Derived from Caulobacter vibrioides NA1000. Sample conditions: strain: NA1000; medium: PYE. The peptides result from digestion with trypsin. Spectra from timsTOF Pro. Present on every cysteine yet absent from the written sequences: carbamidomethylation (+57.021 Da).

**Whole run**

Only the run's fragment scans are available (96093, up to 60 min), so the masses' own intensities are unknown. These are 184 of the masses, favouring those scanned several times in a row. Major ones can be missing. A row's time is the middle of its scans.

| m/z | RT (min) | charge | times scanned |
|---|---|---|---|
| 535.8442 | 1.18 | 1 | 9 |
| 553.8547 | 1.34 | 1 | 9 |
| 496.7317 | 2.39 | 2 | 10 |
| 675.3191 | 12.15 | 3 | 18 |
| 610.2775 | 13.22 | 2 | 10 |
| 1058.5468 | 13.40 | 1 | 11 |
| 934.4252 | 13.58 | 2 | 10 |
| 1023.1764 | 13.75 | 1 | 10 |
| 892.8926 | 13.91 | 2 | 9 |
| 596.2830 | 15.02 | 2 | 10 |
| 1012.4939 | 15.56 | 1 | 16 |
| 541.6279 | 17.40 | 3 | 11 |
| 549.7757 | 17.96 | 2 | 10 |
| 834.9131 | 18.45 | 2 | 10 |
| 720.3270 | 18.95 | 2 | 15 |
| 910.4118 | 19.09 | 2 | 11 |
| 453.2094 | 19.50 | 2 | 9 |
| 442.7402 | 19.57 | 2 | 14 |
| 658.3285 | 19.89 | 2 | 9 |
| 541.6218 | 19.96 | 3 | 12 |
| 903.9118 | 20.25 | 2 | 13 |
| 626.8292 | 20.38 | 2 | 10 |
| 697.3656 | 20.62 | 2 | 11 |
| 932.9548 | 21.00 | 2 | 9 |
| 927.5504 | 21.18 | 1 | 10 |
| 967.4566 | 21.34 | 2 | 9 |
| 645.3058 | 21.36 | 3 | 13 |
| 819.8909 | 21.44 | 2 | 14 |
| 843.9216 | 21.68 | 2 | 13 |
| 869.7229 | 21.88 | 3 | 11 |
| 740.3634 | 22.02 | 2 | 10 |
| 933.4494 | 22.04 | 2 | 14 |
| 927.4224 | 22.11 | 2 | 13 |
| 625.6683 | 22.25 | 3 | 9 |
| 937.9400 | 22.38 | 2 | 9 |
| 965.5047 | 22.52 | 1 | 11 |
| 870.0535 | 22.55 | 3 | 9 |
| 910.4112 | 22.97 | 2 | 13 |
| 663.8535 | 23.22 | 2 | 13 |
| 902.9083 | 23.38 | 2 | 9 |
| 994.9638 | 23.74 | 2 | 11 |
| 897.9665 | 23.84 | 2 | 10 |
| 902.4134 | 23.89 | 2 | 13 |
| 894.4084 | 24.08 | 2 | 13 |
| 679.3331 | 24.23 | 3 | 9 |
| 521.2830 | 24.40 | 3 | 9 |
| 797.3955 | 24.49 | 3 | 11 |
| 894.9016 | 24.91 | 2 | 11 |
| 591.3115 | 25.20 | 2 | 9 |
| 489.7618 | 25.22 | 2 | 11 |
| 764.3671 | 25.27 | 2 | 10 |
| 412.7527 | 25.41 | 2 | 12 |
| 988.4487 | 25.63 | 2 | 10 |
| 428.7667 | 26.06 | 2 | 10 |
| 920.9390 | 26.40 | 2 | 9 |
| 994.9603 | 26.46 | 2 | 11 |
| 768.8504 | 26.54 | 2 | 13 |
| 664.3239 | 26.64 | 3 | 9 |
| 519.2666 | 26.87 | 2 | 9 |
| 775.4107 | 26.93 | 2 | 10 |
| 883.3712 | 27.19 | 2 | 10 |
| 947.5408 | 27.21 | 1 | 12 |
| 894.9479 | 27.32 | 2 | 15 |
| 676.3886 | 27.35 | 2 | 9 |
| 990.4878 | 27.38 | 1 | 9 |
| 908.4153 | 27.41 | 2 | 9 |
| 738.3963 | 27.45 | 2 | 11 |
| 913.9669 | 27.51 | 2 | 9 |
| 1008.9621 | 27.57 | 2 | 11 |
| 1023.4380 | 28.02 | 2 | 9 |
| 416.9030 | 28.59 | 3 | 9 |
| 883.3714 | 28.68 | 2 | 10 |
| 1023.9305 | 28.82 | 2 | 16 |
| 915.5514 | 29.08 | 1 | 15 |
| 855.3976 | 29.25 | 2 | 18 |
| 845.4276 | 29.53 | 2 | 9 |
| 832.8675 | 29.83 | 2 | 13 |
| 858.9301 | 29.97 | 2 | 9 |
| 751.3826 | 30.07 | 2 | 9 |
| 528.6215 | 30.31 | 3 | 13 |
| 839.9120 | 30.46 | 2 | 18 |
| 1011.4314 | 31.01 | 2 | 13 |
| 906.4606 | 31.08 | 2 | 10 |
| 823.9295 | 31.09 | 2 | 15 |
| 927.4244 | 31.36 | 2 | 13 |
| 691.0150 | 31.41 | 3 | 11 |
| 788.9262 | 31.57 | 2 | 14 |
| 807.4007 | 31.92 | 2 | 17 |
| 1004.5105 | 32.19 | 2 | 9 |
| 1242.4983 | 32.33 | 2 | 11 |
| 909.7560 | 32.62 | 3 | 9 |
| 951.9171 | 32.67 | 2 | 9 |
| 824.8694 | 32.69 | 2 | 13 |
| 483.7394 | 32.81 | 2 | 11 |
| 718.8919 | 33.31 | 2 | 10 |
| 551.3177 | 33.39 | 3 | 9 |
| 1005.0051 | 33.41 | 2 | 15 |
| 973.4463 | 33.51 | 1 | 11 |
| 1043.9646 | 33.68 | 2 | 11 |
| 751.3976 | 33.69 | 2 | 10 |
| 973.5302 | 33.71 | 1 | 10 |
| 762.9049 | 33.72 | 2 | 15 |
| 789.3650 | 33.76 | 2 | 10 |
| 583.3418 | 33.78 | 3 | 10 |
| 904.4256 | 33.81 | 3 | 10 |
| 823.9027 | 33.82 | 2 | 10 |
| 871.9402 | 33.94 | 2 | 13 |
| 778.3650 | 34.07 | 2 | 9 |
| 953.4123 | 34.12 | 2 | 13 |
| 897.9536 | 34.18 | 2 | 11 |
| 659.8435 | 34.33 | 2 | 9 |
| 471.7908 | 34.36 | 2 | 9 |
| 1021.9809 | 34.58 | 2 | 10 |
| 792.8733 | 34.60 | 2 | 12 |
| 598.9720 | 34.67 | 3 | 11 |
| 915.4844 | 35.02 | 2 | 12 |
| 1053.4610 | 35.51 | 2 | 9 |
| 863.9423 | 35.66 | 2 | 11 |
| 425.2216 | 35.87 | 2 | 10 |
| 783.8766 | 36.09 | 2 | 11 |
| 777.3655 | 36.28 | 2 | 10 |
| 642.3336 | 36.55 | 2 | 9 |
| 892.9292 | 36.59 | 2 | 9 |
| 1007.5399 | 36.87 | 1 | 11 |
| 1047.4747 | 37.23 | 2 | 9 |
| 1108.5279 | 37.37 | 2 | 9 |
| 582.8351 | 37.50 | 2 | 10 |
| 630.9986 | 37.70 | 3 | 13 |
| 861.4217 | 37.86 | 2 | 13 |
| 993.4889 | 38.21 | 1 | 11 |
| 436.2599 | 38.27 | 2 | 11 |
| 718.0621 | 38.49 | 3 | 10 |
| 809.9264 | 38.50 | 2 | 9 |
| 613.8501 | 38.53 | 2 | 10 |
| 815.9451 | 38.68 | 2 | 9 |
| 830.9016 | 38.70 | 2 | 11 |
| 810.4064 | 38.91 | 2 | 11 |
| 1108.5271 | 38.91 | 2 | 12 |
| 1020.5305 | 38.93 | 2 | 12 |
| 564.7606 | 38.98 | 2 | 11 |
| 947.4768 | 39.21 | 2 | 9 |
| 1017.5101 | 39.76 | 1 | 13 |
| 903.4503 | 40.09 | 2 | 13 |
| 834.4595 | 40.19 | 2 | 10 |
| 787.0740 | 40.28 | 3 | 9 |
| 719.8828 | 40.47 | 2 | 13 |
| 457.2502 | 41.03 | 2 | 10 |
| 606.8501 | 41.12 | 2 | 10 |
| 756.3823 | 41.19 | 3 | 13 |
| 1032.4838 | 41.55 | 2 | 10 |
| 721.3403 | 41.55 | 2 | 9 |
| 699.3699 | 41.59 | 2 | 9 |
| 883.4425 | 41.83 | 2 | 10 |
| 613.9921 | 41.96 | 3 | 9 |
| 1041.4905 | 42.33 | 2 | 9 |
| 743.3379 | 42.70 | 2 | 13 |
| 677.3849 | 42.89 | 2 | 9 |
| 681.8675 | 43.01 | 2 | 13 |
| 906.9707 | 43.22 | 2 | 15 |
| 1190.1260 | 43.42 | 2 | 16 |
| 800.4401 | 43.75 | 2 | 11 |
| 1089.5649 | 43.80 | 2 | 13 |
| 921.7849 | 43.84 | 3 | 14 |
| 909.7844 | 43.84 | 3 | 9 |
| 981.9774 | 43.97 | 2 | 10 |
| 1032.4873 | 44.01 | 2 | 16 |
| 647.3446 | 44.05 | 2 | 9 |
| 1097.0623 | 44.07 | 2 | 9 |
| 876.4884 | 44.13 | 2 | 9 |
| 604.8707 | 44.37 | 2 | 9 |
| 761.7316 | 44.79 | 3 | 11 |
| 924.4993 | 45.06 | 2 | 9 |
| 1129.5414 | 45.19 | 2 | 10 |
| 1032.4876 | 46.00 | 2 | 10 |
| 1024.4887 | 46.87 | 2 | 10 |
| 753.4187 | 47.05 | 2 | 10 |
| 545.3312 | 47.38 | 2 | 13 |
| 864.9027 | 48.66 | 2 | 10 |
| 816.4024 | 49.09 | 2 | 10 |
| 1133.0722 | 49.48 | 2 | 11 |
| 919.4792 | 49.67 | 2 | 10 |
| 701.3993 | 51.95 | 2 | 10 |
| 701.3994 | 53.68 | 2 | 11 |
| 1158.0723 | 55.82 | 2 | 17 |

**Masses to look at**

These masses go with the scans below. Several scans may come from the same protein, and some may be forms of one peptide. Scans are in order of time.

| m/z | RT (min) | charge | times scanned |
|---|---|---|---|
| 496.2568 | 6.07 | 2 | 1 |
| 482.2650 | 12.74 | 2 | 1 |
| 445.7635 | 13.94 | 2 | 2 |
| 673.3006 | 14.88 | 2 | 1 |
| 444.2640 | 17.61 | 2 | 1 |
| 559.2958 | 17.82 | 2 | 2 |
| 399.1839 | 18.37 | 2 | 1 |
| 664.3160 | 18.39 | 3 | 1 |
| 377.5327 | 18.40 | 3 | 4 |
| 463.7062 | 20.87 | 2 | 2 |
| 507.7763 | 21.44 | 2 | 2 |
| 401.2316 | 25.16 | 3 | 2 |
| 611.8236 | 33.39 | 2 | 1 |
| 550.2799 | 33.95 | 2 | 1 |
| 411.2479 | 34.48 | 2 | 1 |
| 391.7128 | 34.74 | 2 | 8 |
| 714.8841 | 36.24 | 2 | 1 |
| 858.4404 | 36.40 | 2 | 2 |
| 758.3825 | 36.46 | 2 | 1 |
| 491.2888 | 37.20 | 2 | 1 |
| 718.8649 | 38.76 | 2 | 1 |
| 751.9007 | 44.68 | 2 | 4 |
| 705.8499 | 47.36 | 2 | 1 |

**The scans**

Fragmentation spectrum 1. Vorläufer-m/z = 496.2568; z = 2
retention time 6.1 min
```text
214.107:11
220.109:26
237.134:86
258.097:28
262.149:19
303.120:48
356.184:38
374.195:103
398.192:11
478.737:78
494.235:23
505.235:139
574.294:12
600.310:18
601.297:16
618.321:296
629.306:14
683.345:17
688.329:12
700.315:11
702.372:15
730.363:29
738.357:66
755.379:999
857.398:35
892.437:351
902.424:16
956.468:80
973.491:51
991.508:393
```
Top candidate: VHHLNESR [almost certain, 99%]
Ions assigned: 237.134 b2; 262.149 y2; 356.184 b3-H2O; 374.195 b3; 494.235 HLNE internal; 505.235 y4; 600.310 y5-H2O; 601.297 y5-NH3; 618.321 y5; 702.372 a6; 730.363 b6; 738.357 y6-NH3; 755.379 y6; 892.437 y7; 991.508 precursor

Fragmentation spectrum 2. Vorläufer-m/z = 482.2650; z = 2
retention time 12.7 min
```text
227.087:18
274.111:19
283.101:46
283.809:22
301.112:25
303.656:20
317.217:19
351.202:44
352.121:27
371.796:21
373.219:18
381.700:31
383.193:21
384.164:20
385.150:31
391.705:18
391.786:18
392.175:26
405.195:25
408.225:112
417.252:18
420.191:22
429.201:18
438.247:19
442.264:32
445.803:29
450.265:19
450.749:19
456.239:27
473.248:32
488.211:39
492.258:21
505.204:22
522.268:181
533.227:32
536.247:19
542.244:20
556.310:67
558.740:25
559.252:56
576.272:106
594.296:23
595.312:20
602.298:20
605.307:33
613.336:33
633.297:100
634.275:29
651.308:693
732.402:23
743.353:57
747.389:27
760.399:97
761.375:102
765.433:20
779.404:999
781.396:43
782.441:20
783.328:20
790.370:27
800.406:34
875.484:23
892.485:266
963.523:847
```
Top candidate: ALKENGFGK [almost certain, 99%]
Ions assigned: 283.101 ENG-H2O internal; 301.112 ENG internal; 351.202 y3; 408.225 y4; 442.264 b4; 522.268 y5; 556.310 b5; 595.312 b6-H2O; 613.336 b6; 633.297 y6-H2O; 634.275 y6-NH3; 651.308 y6; 732.402 a7; 760.399 b7; 779.404 y7; 800.406 b8-NH3; 892.485 y8; 963.523 precursor

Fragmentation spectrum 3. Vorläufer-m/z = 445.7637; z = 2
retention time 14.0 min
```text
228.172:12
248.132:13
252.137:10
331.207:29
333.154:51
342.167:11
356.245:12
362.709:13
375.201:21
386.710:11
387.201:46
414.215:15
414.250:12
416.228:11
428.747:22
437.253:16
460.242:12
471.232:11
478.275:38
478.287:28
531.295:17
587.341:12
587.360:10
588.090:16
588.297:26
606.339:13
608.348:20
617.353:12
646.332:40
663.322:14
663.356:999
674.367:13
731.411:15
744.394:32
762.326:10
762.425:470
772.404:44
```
Top candidate: KVGQFVGR [almost certain, 99%]
Ions assigned: 228.172 b2; 331.207 y3; 333.154 GQF internal; 375.201 QFV internal; 437.253 precursor-NH3++; 478.275 y4; 606.339 y5; 646.332 y6-NH3; 663.356 y6; 762.425 y7

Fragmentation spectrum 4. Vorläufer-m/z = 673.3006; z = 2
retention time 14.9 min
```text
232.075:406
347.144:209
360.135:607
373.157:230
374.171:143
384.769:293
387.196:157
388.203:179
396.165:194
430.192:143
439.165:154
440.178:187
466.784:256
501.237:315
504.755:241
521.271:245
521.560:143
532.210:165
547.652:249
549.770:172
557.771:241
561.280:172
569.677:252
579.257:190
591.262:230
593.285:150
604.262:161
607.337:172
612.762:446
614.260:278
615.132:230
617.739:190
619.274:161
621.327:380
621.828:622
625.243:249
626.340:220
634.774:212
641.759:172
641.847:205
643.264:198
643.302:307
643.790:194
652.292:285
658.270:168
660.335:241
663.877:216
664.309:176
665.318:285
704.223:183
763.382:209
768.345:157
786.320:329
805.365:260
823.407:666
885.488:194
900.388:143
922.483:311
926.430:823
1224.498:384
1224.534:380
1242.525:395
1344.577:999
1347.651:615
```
Top candidate: not identified

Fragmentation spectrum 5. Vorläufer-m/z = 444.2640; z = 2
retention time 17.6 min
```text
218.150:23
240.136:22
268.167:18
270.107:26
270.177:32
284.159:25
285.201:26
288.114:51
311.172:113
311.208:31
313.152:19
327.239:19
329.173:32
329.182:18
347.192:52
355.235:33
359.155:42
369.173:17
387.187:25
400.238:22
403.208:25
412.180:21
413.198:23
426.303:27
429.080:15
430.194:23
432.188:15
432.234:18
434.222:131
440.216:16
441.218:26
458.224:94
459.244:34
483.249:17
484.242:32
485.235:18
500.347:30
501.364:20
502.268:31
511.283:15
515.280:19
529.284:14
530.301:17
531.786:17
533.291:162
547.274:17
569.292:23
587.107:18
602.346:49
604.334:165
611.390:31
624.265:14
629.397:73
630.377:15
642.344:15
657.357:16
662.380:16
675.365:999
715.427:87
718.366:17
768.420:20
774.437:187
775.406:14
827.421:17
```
Top candidate: LVAAVSEAK [almost certain, 99%]
Ions assigned: 218.150 y2; 327.239 a4; 329.182 y3-H2O; 347.192 y3; 355.235 b4; 387.187 AVSE internal; 434.222 y4; 515.280 y5-H2O; 533.291 y5; 604.334 y6; 657.357 y7-H2O; 675.365 y7; 774.437 y8

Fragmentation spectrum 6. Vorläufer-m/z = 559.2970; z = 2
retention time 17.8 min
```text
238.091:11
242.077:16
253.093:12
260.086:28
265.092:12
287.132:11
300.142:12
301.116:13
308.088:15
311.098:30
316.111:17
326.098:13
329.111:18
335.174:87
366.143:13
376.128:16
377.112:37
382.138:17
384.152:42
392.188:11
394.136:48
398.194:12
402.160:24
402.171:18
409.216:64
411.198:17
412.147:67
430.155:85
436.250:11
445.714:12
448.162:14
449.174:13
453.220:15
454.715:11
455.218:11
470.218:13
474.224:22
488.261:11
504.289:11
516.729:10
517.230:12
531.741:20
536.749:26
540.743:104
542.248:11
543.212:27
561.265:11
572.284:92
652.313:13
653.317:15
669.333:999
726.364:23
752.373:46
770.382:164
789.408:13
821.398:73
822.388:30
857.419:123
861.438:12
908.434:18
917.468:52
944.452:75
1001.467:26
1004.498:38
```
Top candidate: LSGAGDLAQTGK [highly likely, 90%]
Ions assigned: 789.408 y8; 917.468 y10; 1004.498 y11

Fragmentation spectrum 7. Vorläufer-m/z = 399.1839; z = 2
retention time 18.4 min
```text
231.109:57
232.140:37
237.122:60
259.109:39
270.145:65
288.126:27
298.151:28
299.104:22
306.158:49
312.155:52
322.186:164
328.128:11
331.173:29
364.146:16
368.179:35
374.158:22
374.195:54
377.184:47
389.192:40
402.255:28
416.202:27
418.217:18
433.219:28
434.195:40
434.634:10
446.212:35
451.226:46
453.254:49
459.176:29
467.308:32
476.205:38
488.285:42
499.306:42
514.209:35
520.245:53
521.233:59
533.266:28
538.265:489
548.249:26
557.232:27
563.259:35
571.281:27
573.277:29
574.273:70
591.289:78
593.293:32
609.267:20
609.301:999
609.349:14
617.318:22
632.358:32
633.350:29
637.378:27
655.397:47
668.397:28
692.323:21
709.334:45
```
Top candidate: GMASEFR [almost certain, 98%]
Ions assigned: 322.186 y2; 433.219 y3-H2O; 434.195 y3-NH3; 451.226 y3; 520.245 y4-H2O; 521.233 y4-NH3; 538.265 y4; 591.289 y5-H2O; 609.301 y5

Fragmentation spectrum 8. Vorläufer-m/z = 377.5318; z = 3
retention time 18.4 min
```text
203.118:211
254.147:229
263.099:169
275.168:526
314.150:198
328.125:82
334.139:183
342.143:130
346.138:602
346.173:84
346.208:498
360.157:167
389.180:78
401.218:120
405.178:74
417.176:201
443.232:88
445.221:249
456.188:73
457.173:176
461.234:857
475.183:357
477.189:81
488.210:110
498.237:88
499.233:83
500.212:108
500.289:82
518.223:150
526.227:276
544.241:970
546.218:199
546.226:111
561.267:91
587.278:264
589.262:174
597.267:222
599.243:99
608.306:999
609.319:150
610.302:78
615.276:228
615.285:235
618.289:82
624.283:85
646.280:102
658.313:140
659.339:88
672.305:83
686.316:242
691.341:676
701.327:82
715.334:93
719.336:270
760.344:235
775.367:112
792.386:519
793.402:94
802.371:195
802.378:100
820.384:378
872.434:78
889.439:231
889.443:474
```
Top candidate: none found

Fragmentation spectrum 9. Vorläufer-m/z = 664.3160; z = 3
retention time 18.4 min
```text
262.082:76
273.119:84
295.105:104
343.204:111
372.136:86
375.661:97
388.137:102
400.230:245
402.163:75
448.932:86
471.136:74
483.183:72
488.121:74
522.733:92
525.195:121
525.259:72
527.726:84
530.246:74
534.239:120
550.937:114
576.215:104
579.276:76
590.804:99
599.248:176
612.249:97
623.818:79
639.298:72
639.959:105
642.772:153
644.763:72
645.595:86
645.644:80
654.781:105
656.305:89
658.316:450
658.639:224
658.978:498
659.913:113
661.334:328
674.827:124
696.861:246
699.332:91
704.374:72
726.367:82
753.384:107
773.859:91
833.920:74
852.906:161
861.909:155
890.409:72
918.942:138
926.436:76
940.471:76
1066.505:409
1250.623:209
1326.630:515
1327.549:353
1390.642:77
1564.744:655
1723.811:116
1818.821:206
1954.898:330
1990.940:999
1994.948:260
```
Top candidate: GPNGTDGAAALQADSQHGPAR [highly likely, 90%]
Ions assigned: 273.119 NGT internal; 343.204 y3; 400.230 y4; 402.163 QADS internal; 525.195 b6-NH3; 599.248 b7; 658.316 precursor-H2O+++; 658.639 precursor-NH3+++; 658.978 precursor-NH3+++ 13C; 661.334 y13++; 696.861 y14++; 773.859 y16-H2O++; 852.906 y18-H2O++; 861.909 y18++; 918.942 y19++; 1066.505 y10; 1250.623 y12; 1564.744 y16; 1818.821 y19-H2O; 1990.940 precursor

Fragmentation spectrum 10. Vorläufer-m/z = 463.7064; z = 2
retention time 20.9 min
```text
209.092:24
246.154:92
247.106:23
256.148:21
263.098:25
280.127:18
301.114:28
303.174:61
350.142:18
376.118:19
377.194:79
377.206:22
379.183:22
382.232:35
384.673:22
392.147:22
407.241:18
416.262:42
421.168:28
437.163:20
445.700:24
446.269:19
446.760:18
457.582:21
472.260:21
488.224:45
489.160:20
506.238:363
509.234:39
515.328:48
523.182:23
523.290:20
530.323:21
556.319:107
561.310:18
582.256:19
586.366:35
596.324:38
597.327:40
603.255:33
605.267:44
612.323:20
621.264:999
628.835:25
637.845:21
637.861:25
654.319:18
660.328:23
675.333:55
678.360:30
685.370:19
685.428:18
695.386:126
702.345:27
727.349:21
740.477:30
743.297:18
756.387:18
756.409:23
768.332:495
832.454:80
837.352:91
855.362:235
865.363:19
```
Top candidate: ASFDEMAR [almost certain, 99%]
Ions assigned: 246.154 y2; 376.118 DEM internal; 377.194 y3; 384.673 y6++; 392.147 FDE internal; 421.168 b4; 488.224 y4-H2O; 506.238 y4; 523.182 FDEM internal; 603.255 y5-H2O; 621.264 y5; 768.332 y6; 837.352 y7-H2O; 855.362 y7

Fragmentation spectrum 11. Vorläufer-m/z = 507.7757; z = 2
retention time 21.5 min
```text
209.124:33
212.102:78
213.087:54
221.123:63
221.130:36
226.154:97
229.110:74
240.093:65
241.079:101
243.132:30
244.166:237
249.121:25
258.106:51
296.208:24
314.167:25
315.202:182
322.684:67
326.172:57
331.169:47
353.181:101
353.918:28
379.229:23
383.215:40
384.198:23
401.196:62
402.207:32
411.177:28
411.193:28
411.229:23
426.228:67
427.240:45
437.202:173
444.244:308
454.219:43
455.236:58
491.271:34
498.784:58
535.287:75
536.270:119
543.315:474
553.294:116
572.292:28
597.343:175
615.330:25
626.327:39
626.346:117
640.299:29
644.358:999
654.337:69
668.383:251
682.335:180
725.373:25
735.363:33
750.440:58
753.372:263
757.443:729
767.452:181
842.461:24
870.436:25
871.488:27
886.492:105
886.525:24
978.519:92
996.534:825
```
Top candidate: QEITVEAPK [almost certain, 99%]
Ions assigned: 226.154 y2-H2O; 241.079 b2-NH3; 243.132 EI internal; 244.166 y2; 258.106 b2; 314.167 y6-NH3++; 315.202 y3; 322.684 y6++; 353.181 b3-H2O; 379.229 y7++; 426.228 y4-H2O; 444.244 y4; 543.315 y5; 553.294 b5-H2O; 626.346 y6-H2O; 644.358 y6; 682.335 b6-H2O; 753.372 b7-H2O; 757.443 y7; 886.492 y8
Looks chimeric with: TFVATIHAR, 2+, precursor 508.29. Ions: 249.121 b2; 383.215 y3; 597.343 y5; 668.383 y6; 767.452 y7

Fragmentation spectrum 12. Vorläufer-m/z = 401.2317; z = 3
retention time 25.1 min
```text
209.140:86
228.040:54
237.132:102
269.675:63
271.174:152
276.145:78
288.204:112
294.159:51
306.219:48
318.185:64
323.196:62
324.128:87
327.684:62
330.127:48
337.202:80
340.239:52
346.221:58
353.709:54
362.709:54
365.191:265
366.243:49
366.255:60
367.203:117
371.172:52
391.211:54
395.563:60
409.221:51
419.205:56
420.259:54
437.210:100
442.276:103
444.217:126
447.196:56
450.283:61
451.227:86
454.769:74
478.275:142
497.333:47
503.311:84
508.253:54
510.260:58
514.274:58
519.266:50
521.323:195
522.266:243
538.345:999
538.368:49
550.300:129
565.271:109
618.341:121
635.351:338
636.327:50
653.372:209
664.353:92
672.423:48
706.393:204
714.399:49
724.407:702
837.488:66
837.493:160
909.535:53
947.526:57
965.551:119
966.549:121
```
Top candidate: HVGALADHILR [almost certain, 99%]
Ions assigned: 209.140 a2; 237.132 b2; 269.675 y4++; 271.174 y2-NH3; 276.145 b3-H2O; 288.204 y2; 294.159 b3; 318.185 y5-H2O++; 324.128 ADH internal; 353.709 y6-H2O++; 362.709 y6++; 365.191 b4; 395.563 precursor-NH3+++; 450.283 a5; 454.769 y8++; 478.275 b5; 521.323 y4-NH3; 538.345 y4; 635.351 y5-H2O; 653.372 y5; 664.353 b7; 706.393 y6-H2O; 724.407 y6; 837.493 y7; 947.526 y9-H2O; 965.551 y9; 966.549 y9 13C

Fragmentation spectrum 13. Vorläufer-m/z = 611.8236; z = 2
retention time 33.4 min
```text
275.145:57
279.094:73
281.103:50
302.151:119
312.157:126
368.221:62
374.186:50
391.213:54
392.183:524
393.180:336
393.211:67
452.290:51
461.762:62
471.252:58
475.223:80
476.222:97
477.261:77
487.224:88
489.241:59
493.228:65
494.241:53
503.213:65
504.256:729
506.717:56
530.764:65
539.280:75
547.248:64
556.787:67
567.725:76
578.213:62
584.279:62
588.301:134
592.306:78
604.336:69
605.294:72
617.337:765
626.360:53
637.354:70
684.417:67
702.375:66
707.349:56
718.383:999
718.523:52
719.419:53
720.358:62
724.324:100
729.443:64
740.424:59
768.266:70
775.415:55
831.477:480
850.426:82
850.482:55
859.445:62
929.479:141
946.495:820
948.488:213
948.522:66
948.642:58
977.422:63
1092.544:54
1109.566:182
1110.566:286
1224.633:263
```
Top candidate: IYDLTLNASGR [almost certain, 99%]
Ions assigned: 302.151 y3-NH3; 392.183 b3; 487.224 y5-NH3; 493.228 YDLT internal; 504.256 y5; 588.301 b5-H2O; 617.337 y6; 718.383 y7; 831.477 y8; 929.479 y9-NH3; 946.495 y9; 1092.544 y10-NH3; 1109.566 y10

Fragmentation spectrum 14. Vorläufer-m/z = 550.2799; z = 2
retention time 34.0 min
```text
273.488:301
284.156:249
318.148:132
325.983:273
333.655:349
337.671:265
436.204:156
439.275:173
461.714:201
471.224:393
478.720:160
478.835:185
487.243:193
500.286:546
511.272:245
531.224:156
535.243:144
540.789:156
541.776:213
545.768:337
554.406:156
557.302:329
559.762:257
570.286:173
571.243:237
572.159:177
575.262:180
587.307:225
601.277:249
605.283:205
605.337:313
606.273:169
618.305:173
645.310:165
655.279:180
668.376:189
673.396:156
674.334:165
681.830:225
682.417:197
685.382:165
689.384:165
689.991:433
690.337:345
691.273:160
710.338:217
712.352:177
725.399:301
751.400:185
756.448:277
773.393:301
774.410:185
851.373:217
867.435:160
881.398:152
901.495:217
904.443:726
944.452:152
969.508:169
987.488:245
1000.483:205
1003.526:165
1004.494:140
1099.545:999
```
Top candidate: none found

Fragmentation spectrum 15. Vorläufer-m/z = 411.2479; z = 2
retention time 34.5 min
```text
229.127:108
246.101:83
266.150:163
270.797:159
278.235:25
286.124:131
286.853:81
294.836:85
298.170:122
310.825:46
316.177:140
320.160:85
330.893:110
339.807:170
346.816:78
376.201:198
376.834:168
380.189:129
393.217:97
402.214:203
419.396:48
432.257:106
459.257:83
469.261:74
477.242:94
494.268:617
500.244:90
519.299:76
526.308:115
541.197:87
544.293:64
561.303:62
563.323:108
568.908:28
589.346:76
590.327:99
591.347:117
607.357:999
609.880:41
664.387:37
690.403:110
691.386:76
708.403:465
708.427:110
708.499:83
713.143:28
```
Top candidate: LTLTFAR [almost certain, 99%]
Ions assigned: 229.127 y2-NH3; 320.160 TFA internal; 376.201 y3-NH3; 393.217 y3; 477.242 y4-NH3; 494.268 y4; 589.346 y5-H2O; 590.327 y5-NH3; 607.357 y5; 690.403 y6-H2O; 691.386 y6-NH3; 708.403 y6

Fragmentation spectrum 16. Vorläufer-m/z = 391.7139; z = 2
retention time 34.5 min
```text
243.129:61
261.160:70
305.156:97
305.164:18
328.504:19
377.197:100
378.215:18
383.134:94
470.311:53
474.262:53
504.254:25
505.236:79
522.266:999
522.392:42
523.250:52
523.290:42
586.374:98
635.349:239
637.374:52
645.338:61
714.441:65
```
Top candidate: LEAAHNK [less likely, 35%]; or other [more likely than not, 65%]
Ions assigned: 243.129 b2; 261.160 y2; 504.254 b5-H2O; 522.266 b5

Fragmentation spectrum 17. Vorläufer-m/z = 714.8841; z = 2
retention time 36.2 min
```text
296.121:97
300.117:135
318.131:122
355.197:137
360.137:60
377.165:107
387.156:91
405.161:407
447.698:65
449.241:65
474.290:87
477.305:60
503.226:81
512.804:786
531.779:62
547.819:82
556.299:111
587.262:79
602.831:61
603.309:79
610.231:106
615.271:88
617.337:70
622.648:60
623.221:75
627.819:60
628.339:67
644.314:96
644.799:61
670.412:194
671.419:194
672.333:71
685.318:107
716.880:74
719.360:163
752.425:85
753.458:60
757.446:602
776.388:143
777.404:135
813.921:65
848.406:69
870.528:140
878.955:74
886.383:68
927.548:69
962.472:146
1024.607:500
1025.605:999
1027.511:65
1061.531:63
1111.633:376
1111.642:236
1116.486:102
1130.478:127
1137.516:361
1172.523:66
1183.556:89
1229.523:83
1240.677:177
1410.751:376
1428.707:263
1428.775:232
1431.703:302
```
Top candidate: STESPGLSPVLDVK [almost certain, 99%]
Ions assigned: 300.117 b3-H2O; 318.131 b3; 355.197 SPGL internal; 377.165 a4; 387.156 b4-H2O; 405.161 b4; 474.290 y4; 512.804 y10++; 670.412 y6; 757.446 y7; 870.528 y8; 927.548 y9; 1024.607 y10; 1111.633 y11; 1240.677 y12

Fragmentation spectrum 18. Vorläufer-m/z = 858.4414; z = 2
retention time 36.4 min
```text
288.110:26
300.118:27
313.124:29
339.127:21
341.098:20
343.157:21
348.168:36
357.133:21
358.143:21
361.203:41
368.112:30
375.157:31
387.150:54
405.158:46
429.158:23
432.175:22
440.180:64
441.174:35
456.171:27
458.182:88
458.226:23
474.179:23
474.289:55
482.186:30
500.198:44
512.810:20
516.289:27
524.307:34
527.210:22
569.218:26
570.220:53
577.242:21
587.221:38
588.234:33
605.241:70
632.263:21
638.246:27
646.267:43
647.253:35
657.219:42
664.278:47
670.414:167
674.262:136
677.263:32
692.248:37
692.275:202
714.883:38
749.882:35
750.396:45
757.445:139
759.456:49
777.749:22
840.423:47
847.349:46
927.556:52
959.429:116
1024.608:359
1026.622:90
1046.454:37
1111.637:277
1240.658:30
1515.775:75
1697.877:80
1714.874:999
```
Relative to scan 17, this peptide measures about 287.11 Da heavier. Shared peaks include that scan's y4, y6, y7, y9, y10, y10++, y11 and y12. Moved by the same mass: scan 17's b3 to 605.241 (b6 here), b4 to 692.275 (b7 here).
Top candidate: AESSTESPGLSPVLDVK [almost certain, 99%]
Ions assigned: 357.133 b4-H2O; 361.203 y3; 375.157 b4; 458.182 b5-H2O; 474.289 y4; 512.810 y10++; 524.307 PVLDV internal; 577.242 a6; 587.221 b6-H2O; 605.241 b6; 664.278 a7; 670.414 y6; 674.262 b7-H2O; 692.275 b7; 714.883 y14++; 749.882 y15-NH3++; 757.445 y7; 927.556 y9; 959.429 b10; 1024.608 y10; 1046.454 b11; 1111.637 y11; 1240.658 y12; 1515.775 y15

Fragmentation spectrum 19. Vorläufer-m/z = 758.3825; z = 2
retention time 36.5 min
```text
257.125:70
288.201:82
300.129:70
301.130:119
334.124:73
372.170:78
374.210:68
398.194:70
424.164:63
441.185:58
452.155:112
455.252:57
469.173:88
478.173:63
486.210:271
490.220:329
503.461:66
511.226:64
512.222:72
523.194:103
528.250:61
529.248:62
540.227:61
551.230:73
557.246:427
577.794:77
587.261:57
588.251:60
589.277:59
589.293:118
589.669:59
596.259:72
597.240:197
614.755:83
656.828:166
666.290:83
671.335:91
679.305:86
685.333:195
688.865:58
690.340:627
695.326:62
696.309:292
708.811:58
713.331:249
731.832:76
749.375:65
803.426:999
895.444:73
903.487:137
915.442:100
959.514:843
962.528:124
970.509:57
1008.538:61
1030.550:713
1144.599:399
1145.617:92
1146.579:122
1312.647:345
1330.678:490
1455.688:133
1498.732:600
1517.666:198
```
Top candidate: ANWNAGVLTVDEAR [almost certain, 99%]
Ions assigned: 301.130 NW internal; 372.170 b3; 486.210 b4; 490.220 y4; 529.248 a5; 557.246 b5; 589.293 y5; 596.259 b6-H2O; 597.240 b6-NH3; 656.828 y12-H2O++; 690.340 y6; 695.326 b7-H2O; 696.309 b7-NH3; 713.331 b7; 749.375 precursor-H2O++; 803.426 y7; 959.514 y9; 1030.550 y10; 1144.599 y11; 1330.678 y12

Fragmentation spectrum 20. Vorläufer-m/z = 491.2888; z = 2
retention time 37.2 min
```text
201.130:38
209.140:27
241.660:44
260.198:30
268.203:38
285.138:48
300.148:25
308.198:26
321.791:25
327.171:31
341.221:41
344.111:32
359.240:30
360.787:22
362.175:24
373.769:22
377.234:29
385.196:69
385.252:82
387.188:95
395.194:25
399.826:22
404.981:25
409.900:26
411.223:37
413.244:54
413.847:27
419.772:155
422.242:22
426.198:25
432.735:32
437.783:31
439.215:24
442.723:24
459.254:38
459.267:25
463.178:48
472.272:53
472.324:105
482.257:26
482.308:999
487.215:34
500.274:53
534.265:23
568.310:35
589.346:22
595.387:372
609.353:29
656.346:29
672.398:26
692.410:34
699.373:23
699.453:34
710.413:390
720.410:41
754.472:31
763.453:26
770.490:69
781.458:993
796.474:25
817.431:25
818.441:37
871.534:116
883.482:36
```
Top candidate: SLADLPPLR [almost certain, 99%]
Ions assigned: 241.660 y4++; 308.198 LPP internal; 385.252 y3; 387.188 b4; 482.257 b5-H2O; 482.308 y4; 500.274 b5; 595.387 y5; 692.410 y6-H2O; 710.413 y6; 763.453 y7-H2O; 781.458 y7

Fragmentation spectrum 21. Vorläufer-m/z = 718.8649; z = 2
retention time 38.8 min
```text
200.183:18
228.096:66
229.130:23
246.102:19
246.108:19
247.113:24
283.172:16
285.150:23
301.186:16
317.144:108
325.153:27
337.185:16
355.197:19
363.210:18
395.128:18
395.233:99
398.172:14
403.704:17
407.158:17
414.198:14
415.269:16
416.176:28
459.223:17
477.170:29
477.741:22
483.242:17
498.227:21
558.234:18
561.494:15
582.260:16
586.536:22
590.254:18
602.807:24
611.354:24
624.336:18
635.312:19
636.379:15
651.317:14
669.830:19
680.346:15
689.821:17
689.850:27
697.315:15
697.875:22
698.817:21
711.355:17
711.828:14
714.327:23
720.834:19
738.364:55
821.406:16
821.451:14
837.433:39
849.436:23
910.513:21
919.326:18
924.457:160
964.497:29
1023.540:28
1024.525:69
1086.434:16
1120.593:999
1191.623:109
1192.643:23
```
Top candidate: SSAAPVSVDLDTFK [almost certain, 99%]
Ions assigned: 228.096 b3-H2O; 246.108 b3; 317.144 b4; 355.197 APVS internal; 395.233 y3; 414.198 b5; 738.364 y6; 837.433 y7; 924.457 y8; 1023.540 y9; 1120.593 y10; 1191.623 y11

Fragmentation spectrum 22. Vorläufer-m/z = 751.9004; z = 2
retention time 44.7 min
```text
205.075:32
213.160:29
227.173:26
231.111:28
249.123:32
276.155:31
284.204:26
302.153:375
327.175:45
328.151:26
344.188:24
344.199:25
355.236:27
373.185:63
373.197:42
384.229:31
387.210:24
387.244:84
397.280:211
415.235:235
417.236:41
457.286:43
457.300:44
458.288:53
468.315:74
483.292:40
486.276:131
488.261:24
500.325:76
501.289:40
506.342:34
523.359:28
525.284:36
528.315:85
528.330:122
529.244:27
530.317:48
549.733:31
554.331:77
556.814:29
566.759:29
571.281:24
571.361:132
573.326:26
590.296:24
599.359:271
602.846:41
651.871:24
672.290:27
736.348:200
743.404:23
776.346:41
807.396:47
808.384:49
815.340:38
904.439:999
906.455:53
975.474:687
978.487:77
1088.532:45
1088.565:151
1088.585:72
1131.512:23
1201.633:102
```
Top candidate: AMVLIAPAPDFTEK [almost certain, 99%]
Ions assigned: 213.160 VL internal; 227.173 LI internal; 231.111 FT-H2O internal; 249.123 FT internal; 276.155 y2; 302.153 b3; 344.199 MVL internal; 387.244 a4; 397.280 VLIA internal; 415.235 b4; 457.286 MVLI internal; 500.325 a5; 528.315 b5; 571.361 a6; 599.359 b6; 736.348 y6; 807.396 y7; 904.439 y8; 975.474 y9; 1088.565 y10; 1201.633 y11

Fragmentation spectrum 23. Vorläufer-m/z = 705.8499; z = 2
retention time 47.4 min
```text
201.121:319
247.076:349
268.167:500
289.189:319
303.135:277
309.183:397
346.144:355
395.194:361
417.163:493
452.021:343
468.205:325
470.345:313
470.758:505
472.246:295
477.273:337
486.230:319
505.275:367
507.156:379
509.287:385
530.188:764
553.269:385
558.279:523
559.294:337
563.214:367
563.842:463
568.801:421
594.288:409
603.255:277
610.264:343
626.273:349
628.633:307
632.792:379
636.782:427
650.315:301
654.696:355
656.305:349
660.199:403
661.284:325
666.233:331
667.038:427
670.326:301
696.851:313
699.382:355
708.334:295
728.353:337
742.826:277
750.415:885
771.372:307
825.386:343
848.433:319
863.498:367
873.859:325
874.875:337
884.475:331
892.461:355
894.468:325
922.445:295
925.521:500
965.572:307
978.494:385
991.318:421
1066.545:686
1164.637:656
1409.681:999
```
Top candidate: MDVSDLELLGYR [highly likely, 90%]
Ions assigned: 247.076 b2; 346.144 b3; 530.188 b5-H2O; 661.284 b6; 696.851 precursor-H2O++; 750.415 y6; 863.498 y7; 1164.637 y10

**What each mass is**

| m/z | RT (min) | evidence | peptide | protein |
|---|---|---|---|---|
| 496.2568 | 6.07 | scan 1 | VHHLNESR | glutathione transferase (A0A0H3CBN5) |
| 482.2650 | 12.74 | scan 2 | ALKENGFGK | rsfS |
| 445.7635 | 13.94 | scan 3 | KVGQFVGR | tatB |
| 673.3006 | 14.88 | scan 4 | unlabelled | - |
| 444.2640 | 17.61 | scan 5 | LVAAVSEAK | Palmitoyl-protein thioesterase ABHD10, mitochondrial (A0A0H3C5J8) |
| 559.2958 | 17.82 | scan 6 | LSGAGDLAQTGK | Translocation and assembly module TamB C-terminal domain-containing protein (A0A0H3C8I6) |
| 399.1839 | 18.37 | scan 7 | GMASEFR | tatB |
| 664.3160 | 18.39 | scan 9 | GPNGTDGAAALQADSQHGPAR | Translocation and assembly module TamB C-terminal domain-containing protein (A0A0H3C8I6) |
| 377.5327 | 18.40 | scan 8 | unlabelled | - |
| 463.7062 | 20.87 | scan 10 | ASFDEMAR | tatB |
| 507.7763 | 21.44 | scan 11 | QEITVEAPK | tatB |
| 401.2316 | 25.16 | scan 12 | HVGALADHILR | rsfS |
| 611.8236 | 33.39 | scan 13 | IYDLTLNASGR | Translocation and assembly module TamB C-terminal domain-containing protein (A0A0H3C8I6) |
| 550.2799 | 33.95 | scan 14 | unlabelled | - |
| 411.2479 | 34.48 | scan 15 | LTLTFAR | Translocation and assembly module TamB C-terminal domain-containing protein (A0A0H3C8I6) |
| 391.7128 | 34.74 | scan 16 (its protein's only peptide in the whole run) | LEAAHNK (only a guess) | Bacteriophage tail tape measure N-terminal domain-containing protein (A0A290N0A2), if the peptide is right (rests on one peptide) |
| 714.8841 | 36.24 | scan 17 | STESPGLSPVLDVK | rsfS |
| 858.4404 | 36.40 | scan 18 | AESSTESPGLSPVLDVK | rsfS |
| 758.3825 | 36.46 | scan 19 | ANWNAGVLTVDEAR | Translocation and assembly module TamB C-terminal domain-containing protein (A0A0H3C8I6) |
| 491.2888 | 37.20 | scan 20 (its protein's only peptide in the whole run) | SLADLPPLR | rsmA (rests on one peptide) |
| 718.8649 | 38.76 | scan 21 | SSAAPVSVDLDTFK | Translocation and assembly module TamB C-terminal domain-containing protein (A0A0H3C8I6) |
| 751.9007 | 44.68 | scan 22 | AMVLIAPAPDFTEK | Palmitoyl-protein thioesterase ABHD10, mitochondrial (A0A0H3C5J8) |
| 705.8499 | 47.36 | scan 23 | MDVSDLELLGYR | Translocation and assembly module TamB C-terminal domain-containing protein (A0A0H3C8I6) |

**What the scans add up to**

- Scans 2, 12, 17 and 18: 4 peptides of Ribosomal silencing factor RsfS (rsfS, A0A0H3CCI2). These scans cover residues 16-32 and 75-94 of its 143 residues.
- Scans 3, 7, 10 and 11: 4 peptides of Sec-independent protein translocase protein TatB (tatB, B8GX56). These scans cover residues 32-39, 42-56 and 170-178 of its 200 residues.
- Scans 5 and 22: 2 peptides of Palmitoyl-protein thioesterase ABHD10, mitochondrial (CCNA_01105, A0A0H3C5J8). These scans cover residues 121-134 and 240-248 of its 290 residues.
- Scans 6, 9, 13, 15, 19, 21 and 23: 7 peptides of Translocation and assembly module TamB C-terminal domain-containing protein (CCNA_01676, A0A0H3C8I6). These scans cover residues 130-143, 376-387, 536-549, 628-655 and 776-798 of its 1373 residues.